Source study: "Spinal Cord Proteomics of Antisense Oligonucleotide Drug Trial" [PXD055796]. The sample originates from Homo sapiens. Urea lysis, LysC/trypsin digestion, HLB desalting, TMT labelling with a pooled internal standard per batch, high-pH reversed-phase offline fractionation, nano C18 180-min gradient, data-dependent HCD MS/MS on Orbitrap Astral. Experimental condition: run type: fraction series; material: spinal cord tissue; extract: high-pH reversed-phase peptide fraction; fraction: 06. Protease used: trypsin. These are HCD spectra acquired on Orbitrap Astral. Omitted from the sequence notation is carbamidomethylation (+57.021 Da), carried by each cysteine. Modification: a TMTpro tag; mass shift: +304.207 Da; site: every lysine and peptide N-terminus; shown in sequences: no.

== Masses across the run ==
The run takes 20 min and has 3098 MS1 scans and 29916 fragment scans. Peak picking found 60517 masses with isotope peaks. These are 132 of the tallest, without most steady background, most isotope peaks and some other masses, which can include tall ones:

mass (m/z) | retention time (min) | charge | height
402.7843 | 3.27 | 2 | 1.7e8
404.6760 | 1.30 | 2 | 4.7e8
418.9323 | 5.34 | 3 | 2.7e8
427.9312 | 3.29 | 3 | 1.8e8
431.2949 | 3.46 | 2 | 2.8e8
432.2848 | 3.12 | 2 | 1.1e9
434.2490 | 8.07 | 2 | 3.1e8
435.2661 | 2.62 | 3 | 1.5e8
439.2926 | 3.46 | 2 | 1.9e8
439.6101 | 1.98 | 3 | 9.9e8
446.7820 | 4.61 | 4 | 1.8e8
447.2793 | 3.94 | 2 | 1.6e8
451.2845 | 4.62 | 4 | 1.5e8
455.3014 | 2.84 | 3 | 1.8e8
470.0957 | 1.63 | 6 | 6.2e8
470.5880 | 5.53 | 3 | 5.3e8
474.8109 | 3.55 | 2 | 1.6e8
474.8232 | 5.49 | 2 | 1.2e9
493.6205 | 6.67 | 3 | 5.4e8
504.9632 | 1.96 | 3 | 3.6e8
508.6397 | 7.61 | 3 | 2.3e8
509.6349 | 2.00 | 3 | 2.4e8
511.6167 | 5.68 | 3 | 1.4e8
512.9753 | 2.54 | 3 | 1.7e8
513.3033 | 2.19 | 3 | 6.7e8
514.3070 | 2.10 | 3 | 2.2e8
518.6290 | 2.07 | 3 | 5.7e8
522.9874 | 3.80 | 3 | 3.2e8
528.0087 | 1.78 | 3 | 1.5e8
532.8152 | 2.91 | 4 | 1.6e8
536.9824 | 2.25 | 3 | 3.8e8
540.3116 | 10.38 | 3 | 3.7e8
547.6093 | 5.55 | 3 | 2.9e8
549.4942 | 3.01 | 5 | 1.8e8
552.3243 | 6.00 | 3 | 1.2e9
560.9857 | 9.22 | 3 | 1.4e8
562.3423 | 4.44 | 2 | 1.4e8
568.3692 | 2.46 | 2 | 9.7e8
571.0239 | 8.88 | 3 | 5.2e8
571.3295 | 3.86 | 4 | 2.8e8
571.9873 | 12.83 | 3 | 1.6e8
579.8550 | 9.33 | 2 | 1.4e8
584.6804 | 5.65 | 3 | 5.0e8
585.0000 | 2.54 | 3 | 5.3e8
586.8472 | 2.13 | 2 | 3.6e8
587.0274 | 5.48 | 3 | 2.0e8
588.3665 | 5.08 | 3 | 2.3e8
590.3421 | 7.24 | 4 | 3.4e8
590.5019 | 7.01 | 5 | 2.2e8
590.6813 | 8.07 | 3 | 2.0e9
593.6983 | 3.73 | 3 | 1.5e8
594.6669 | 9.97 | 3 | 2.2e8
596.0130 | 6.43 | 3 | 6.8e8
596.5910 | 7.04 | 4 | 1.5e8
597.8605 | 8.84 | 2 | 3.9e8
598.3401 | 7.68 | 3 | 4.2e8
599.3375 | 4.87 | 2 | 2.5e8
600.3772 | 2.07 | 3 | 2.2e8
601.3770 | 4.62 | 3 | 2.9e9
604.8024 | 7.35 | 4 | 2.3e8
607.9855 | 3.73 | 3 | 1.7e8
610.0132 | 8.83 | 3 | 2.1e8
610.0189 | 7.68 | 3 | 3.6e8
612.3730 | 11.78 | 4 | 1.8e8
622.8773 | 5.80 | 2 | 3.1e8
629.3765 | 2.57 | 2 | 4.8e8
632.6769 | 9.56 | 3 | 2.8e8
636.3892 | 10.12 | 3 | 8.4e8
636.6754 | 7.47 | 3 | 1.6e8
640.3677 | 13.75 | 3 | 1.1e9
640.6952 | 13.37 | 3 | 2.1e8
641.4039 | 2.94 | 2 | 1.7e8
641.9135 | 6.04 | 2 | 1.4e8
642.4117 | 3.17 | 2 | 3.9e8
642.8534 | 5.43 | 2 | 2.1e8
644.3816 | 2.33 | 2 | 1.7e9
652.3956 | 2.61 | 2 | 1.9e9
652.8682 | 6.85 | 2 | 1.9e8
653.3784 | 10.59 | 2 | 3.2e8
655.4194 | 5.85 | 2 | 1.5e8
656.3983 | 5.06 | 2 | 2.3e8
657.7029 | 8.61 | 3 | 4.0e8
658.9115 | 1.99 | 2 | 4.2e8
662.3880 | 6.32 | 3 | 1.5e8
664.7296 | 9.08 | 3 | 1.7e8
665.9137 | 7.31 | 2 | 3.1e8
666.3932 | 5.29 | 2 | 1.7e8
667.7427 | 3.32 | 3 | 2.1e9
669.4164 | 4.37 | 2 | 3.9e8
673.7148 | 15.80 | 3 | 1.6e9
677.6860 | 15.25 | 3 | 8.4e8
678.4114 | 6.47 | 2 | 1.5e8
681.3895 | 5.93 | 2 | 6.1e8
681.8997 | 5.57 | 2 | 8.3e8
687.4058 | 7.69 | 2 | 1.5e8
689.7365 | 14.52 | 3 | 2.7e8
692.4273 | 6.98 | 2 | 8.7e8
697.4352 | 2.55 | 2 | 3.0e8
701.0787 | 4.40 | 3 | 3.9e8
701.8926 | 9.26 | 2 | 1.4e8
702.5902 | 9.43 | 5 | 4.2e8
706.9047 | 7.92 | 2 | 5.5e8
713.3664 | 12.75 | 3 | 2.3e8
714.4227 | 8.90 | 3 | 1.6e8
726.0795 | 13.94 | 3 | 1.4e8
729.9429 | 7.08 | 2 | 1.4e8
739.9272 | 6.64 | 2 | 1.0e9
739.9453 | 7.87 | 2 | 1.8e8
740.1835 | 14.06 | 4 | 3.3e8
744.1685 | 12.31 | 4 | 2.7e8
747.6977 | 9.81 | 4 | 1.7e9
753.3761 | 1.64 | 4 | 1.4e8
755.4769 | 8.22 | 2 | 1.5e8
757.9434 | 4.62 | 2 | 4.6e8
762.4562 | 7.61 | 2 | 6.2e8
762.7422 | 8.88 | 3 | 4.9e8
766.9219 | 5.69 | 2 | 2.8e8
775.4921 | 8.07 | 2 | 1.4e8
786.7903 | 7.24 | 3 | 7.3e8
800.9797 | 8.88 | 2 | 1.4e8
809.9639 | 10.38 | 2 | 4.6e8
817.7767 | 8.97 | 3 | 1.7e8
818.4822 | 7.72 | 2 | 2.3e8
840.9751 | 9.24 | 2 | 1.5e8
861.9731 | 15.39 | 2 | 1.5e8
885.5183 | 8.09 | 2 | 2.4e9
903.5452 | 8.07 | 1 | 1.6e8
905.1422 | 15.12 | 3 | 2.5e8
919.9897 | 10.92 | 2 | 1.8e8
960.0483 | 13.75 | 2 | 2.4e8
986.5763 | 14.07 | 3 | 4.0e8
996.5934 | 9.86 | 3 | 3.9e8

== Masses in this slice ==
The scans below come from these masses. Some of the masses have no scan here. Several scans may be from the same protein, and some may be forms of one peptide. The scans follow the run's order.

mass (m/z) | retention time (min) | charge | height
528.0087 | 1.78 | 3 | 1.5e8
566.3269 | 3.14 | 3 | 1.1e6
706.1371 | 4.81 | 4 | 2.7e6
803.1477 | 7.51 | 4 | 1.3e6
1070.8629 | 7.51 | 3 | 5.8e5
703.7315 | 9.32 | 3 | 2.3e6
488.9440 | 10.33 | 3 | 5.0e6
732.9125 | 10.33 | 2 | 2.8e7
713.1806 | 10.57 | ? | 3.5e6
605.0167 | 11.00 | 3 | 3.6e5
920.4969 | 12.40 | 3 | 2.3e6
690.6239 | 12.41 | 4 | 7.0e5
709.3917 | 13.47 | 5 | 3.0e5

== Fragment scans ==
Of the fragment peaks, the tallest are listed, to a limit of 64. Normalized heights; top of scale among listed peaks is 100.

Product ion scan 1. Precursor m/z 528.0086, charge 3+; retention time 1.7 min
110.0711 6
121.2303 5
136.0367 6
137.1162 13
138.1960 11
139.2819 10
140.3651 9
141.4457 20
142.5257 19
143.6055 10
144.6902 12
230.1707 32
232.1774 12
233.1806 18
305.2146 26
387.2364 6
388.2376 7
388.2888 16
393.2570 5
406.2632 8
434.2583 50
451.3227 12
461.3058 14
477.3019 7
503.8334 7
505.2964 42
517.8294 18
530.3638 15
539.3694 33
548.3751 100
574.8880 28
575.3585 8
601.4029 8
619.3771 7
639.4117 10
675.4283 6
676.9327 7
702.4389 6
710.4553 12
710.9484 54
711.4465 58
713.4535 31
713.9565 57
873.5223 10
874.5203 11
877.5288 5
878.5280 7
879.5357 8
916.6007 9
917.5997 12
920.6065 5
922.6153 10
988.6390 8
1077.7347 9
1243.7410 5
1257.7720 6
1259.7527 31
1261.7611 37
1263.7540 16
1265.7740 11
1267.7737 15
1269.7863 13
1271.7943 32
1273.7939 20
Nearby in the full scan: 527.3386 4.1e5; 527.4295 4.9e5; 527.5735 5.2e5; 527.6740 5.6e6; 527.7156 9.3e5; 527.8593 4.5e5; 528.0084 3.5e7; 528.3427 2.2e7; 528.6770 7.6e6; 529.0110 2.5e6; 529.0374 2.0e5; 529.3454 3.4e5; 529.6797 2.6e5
What each peak is: none
Sequences that fit: unassigned

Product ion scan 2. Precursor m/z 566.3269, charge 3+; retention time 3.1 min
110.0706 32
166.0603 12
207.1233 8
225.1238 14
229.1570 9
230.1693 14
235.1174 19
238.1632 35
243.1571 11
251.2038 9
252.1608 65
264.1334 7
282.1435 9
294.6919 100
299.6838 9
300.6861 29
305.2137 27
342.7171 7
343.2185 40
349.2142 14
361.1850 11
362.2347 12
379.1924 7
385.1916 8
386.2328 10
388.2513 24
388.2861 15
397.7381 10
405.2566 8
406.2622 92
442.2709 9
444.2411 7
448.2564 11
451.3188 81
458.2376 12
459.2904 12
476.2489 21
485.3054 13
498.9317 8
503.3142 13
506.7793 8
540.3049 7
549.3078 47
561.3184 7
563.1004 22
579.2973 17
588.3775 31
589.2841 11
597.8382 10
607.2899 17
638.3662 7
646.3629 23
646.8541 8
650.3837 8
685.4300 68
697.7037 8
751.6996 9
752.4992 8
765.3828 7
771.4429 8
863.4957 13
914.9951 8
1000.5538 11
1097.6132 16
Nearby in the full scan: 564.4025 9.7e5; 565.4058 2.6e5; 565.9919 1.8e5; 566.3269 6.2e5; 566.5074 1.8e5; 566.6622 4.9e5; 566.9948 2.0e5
What each peak is:
y1	451.3188
y2	588.3775
y2^2	294.6919
y3	685.4300
y3^2	343.2185
y6	1000.5538
y7	1097.6132
y7^2	549.3078
y8^2	597.8382
y9^2	646.3629
b1	406.2622
b2	503.3142
y7-18^2	540.3049
b2-18	485.3054
b6-18	863.4957
int. PH-28	207.1233
int. PH	235.1174
int. PPS-18	264.1334
int. PPS	282.1435
int. PPPPS	476.2489
int. PPPPSM	607.2899
imm H	110.0706
tag ion	305.2137
Sequences that fit:
* TPPPPSMPHK | 99%

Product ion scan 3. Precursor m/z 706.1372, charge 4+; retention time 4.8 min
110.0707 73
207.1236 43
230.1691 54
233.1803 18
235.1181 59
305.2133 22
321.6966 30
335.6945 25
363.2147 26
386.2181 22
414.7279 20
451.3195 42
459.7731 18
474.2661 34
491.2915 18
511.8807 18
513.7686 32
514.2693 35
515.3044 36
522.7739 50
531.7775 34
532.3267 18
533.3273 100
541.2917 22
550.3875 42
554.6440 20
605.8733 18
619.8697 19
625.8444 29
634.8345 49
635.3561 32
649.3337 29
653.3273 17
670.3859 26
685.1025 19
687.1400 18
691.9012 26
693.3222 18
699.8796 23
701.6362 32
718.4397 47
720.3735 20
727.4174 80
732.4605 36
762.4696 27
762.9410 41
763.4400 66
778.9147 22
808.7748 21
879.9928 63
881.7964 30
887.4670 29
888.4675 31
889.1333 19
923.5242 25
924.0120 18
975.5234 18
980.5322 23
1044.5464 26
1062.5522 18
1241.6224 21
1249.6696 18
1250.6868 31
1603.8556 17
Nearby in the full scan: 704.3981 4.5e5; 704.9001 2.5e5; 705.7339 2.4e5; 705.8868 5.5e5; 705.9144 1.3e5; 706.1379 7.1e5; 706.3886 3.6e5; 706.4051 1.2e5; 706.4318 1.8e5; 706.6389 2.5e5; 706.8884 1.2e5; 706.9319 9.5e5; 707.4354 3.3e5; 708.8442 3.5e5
What each peak is:
y1	451.3195
y2	550.3875
y4	762.4696
y8^2	635.3561
y9^2	691.9012
y10^2	727.4174
y11^2	762.9410
y12^3	554.6440
y13^2	879.9928
y14^2	923.5242
b2	533.3273
b3	670.3859
b3^2	335.6945
b4^2	386.2181
b5^2	414.7279
b6	975.5234
b7	1062.5522
b7^2	531.7775
b7-18	1044.5464
b7-18^2	522.7739
parent-17^4	701.6362
int. PH-28	207.1236
int. PH	235.1181
imm H	110.0707
tag ion	305.2133
y11^2+i	763.4400
Sequences that fit:
* IDHTGFSPHAAIYSTRPDVK via the M+1 peak | 99%

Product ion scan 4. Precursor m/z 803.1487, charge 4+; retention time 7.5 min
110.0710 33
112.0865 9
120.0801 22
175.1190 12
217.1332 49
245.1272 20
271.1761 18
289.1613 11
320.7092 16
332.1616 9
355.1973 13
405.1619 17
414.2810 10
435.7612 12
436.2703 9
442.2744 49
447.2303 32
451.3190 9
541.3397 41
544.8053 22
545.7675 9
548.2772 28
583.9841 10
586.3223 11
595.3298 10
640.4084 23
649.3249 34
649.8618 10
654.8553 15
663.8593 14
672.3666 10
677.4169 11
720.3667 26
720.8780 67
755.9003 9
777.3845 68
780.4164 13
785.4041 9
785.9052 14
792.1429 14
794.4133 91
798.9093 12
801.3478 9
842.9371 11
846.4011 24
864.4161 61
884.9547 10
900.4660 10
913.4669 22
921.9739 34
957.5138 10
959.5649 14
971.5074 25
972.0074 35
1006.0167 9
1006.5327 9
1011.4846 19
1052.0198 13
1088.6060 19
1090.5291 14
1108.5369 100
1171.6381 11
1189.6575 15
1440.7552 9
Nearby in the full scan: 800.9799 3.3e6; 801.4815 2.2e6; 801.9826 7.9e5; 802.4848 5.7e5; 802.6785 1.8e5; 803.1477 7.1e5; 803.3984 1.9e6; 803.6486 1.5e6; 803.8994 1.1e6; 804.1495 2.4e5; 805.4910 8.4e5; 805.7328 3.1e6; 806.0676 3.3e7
What each peak is:
y1	175.1190
y3	289.1613
y5	447.2303
y6	548.2772
y7	649.3249
y8	720.3667
y9	777.3845
y10	864.4161
y11	1011.4846
y12	1108.5369
b1	442.2744
b2	541.3397
b2^2	271.1761
b3	640.4084
b3^2	320.7092
b6	959.5649
b7	1088.6060
b7^2	544.8053
b8	1189.6575
b8^2	595.3298
b9^2	663.8593
b10	1440.7552
b10^2	720.8780
b11^2	794.4133
b12^2	842.9371
b14^2	921.9739
b15^2	971.5074
y10-18	846.4011
y12-18	1090.5291
y12-18^2	545.7675
b5-18^2	435.7612
b8-18	1171.6381
b8-18^2	586.3223
b9-18^2	654.8553
b11-18^2	785.4041
b11-17^2	785.9052
b13-17^2	884.9547
b14-17^2	913.4669
a1	414.2810
int. FP-28	217.1332
int. FP	245.1272
int. PFS	332.1616
int. PTGV	355.1973
int. CPF	405.1619
imm H	110.0710
imm R-17	112.0865
imm F	120.0801
b15^2+i	972.0074
Sequences that fit:
* HVVFTAETHNFPTGVCPFSGATTGTGGR | 99%

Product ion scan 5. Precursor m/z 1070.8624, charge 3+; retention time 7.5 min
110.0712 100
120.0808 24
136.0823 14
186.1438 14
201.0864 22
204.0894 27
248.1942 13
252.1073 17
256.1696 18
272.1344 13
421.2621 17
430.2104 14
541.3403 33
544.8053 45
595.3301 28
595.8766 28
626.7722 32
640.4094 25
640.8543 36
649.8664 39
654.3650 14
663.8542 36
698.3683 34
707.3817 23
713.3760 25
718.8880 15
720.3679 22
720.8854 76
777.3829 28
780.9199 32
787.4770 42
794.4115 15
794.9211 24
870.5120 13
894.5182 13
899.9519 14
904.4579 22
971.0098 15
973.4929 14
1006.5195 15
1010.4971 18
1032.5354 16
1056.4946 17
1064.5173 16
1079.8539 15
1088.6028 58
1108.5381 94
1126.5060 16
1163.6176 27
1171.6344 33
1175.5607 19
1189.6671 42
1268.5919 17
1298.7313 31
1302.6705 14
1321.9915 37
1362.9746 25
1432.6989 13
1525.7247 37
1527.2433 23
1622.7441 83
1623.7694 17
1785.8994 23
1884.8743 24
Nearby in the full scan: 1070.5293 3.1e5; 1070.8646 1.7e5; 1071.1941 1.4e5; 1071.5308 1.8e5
What each peak is:
y8	720.3679
y9	777.3829
y12	1108.5381
y16	1525.7247
y17	1622.7441
b2	541.3403
b3	640.4094
b4	787.4770
b7	1088.6028
b7^2	544.8053
b8	1189.6671
b8^2	595.3301
b9^2	663.8542
b10^2	720.8854
b11^2	794.4115
b13	1785.8994
y3-17	272.1344
y5-17	430.2104
b5-18	870.5120
b8-18	1171.6344
parent-18^3	1064.5173
int. AE	201.0864
int. HN	252.1073
imm H	110.0712
imm F	120.0808
Sequences that fit:
* HVVFTAETHNFPTGVCPFSGATTGTGGR via the M+1 peak | 99%

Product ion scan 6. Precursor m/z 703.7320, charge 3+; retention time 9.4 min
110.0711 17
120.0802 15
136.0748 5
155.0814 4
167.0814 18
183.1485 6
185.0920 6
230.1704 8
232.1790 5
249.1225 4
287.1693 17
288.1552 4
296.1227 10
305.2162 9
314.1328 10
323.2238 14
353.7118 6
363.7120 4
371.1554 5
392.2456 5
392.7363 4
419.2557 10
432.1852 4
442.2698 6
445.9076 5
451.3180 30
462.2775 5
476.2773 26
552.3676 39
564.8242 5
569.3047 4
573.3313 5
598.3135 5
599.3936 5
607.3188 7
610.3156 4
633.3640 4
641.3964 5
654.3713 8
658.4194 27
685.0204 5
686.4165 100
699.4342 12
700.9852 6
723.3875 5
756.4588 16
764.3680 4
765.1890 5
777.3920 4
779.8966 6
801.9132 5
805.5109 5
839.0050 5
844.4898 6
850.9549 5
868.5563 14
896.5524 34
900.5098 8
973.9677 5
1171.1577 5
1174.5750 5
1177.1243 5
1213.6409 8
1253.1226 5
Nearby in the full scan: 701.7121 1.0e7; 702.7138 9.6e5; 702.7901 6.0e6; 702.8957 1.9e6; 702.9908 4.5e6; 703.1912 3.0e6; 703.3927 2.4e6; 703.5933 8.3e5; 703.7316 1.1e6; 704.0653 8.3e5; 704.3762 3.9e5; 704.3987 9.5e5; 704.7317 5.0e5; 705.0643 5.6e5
What each peak is:
y1	451.3180
y2	552.3676
y3	699.4342
y4	756.4588
y6	900.5098
y9	1213.6409
y9^2	607.3188
b1	419.2557
b2	476.2773
b3	573.3313
b4	686.4165
b6	896.5524
y9-18^2	598.3135
a4	658.4194
a6	868.5563
int. GP	155.0814
int. PS-18	167.0814
int. PS	185.0920
int. FT	249.1225
int. PSE-18	296.1227
int. PSE	314.1328
int. PSEG	371.1554
imm F	120.0802
tag ion	305.2162
Sequences that fit:
* NGPLPIPSEGSGFTK | 99%

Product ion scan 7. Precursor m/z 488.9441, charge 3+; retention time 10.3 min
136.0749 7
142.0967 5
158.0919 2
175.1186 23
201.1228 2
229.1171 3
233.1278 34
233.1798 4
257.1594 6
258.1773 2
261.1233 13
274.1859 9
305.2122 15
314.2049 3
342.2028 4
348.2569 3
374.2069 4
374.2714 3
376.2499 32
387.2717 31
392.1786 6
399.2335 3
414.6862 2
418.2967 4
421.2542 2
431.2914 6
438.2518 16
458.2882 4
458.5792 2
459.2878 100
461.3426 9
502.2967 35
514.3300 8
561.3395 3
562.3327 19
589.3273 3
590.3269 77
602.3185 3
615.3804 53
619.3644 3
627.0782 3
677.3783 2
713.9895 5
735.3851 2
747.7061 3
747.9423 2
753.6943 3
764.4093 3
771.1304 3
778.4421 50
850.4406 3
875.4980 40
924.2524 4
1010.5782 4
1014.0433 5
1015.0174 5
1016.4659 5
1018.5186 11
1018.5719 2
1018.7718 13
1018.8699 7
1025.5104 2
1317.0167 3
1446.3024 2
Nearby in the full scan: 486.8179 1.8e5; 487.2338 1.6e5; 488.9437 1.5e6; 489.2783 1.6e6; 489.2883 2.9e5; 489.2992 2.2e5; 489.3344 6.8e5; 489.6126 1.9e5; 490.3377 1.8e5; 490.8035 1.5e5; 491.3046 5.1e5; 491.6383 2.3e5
What each peak is:
y1	175.1186
y2	274.1859
y3	387.2717
y4	502.2967
y5	615.3804
y6	778.4421
y7	875.4980
y7^2	438.2518
b2	459.2878
b3	590.3269
b5	850.4406
y1-17	158.0919
y2-17	257.1594
a1	374.2714
a2	431.2914
a3	562.3327
int. LD-28	201.1228
int. LD	229.1171
int. PY-28	233.1278
int. PY	261.1233
int. LDI	342.2028
int. PYL	374.2069
int. YLD	392.1786
int. PYLDI	602.3185
imm Y	136.0749
tag ion	305.2122
Sequences that fit:
* PGMPYLDIVR | 99%

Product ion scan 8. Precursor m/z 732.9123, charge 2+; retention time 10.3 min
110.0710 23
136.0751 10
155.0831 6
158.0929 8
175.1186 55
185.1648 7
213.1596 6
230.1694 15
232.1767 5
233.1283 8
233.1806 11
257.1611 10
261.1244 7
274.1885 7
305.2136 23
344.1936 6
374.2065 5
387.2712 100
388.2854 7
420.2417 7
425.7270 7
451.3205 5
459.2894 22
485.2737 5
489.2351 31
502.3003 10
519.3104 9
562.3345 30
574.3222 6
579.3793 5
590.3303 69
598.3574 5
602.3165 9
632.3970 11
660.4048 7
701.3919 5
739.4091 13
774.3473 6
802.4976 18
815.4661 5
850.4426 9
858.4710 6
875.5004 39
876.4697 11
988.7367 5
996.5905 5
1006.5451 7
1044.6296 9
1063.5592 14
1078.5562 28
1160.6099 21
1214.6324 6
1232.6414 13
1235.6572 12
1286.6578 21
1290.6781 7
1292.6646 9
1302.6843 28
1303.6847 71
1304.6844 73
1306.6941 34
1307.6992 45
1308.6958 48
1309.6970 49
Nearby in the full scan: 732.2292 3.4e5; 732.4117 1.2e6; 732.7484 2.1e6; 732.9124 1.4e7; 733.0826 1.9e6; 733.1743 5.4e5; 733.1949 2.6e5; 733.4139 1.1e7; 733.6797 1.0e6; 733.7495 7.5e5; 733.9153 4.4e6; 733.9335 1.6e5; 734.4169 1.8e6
The same neutral mass as scan 7, in a different charge state and at about the same time. Recurring here: that scan's b2, b3, b5, y1, y2, y3, y4 and y7.
What each peak is:
y1	175.1186
y2	274.1885
y3	387.2712
y4	502.3003
y7	875.5004
y8	1006.5451
y9	1063.5592
b2	459.2894
b3	590.3303
b5	850.4426
b7	1078.5562
y1-17	158.0929
y2-17	257.1611
y4-17	485.2737
y5-17	598.3574
y7-17	858.4710
a3	562.3345
int. PYL	374.2065
int. PYLD	489.2351
int. PYLDI	602.3165
int. PYLDIV	701.3919
imm Y	136.0751
tag ion	305.2136
Sequences that fit:
* PGMPYLDIVR | 99%

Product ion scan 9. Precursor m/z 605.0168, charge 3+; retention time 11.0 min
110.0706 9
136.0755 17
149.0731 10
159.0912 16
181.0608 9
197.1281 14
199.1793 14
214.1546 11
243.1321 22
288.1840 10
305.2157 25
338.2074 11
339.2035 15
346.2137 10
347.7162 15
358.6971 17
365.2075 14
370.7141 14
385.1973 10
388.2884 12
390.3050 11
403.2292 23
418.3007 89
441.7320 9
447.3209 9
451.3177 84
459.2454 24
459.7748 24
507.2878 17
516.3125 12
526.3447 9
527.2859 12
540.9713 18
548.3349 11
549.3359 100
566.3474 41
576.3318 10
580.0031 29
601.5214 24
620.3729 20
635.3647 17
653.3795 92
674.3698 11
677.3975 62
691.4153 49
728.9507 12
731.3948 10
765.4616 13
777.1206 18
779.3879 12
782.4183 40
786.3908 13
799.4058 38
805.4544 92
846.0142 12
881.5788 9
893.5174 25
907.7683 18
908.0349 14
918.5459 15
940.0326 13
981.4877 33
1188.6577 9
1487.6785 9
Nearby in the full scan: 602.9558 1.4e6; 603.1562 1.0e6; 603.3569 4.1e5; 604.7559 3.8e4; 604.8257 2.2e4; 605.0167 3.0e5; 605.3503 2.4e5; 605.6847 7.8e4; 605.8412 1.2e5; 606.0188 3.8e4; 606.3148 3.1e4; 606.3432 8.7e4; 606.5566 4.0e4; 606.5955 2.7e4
What each peak is:
y1	451.3177
y2	566.3474
y3	653.3795
y4	782.4183
b1	418.3007
b2	549.3359
b3	677.3975
b4	805.4544
b5	918.5459
y2-18	548.3349
y3-18	635.3647
a1	390.3050
int. LE	243.1321
tag ion	305.2157
Sequences that fit:
* LMQQLLESDK | 99%

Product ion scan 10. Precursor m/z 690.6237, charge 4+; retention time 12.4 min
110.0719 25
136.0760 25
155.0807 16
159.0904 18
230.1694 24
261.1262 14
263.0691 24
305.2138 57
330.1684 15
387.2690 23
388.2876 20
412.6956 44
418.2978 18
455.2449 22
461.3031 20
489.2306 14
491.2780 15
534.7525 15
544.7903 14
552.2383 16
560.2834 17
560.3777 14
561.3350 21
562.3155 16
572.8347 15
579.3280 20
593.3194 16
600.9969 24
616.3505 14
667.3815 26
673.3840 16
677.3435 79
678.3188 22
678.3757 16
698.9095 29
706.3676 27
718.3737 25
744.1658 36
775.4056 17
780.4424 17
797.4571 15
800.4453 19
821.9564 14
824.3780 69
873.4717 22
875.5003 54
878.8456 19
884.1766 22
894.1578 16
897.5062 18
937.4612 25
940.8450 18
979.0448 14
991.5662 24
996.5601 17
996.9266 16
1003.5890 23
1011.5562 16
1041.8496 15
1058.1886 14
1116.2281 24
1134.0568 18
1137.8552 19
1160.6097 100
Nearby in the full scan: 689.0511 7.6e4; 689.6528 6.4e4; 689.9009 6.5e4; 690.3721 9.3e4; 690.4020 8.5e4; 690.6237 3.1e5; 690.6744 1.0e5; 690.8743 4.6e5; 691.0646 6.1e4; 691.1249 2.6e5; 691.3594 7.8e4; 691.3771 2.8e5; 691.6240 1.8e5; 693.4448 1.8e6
What each peak is:
y3	387.2690
y7	875.5003
y10	1160.6097
b2	491.2780
b3	562.3155
b4	677.3435
b5	824.3780
b6	937.4612
b9^2	800.4453
int. PYLD	489.2306
imm Y	136.0760
tag ion	305.2138
Sequences that fit:
* EGADM(ox)LMVKPGMPYLDIVR | 90%

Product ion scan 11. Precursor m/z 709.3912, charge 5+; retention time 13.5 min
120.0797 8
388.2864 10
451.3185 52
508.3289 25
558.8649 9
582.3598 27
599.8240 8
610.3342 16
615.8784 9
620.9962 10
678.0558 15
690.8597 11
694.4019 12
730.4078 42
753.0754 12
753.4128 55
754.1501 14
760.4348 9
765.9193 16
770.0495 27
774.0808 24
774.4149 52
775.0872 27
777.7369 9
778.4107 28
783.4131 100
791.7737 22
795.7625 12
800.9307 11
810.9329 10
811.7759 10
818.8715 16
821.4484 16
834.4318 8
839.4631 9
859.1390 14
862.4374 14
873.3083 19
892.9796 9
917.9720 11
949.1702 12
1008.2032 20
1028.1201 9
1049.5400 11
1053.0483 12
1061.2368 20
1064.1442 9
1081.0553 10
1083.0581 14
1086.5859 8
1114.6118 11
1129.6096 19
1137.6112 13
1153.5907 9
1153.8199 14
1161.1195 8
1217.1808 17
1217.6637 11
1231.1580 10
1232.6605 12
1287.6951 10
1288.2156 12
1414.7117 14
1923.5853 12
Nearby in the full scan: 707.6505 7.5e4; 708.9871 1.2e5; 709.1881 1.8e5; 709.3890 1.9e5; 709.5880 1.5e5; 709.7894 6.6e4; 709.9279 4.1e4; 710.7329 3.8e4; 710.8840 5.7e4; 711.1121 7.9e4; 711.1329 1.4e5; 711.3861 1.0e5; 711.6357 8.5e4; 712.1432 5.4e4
What each peak is:
y1	451.3185
y2	582.3598
y4	839.4631
b6^2	508.3289
b8^2	615.8784
b17^3	783.4131
b18^2	1231.1580
b19^2	1287.6951
y4-18	821.4484
imm F	120.0797
Sequences that fit:
* RVTQILQSPAFREDLECLIQEQMK via the M+2 peak | 90%

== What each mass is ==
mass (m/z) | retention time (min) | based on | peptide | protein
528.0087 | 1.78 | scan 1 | unknown | -
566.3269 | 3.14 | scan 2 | TPPPPSMPHK | ADD3
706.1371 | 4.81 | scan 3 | IDHTGFSPHAAIYSTRPDVK via the M+1 peak | ADD3
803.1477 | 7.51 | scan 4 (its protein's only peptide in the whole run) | HVVFTAETHNFPTGVCPFSGATTGTGGR | PFAS (rests on one peptide)
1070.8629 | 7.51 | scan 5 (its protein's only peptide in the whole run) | HVVFTAETHNFPTGVCPFSGATTGTGGR via the M+1 peak | PFAS (rests on one peptide)
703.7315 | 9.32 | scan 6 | NGPLPIPSEGSGFTK | ECPAS
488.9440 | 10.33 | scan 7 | PGMPYLDIVR | ALAD
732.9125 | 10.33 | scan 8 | PGMPYLDIVR | ALAD
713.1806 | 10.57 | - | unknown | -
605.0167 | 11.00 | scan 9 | LMQQLLESDK | GCN1
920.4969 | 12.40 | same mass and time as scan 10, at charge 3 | EGADM(ox)LMVKPGMPYLDIVR | ALAD
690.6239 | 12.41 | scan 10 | EGADM(ox)LMVKPGMPYLDIVR | ALAD
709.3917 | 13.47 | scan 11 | RVTQILQSPAFREDLECLIQEQMK via the M+2 peak | ADD3

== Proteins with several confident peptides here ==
- Scans 2, 3 and 11: 3 peptides of Gamma-adducin (ADD3, Q9UEY8). These scans cover residues 12-21, 57-80 and 208-227 of its 706 residues.
- Scans 7, 8 and 10: 2 peptides of Delta-aminolevulinic acid dehydratase (ALAD, P13716). These scans cover residues 244-262 of its 330 residues.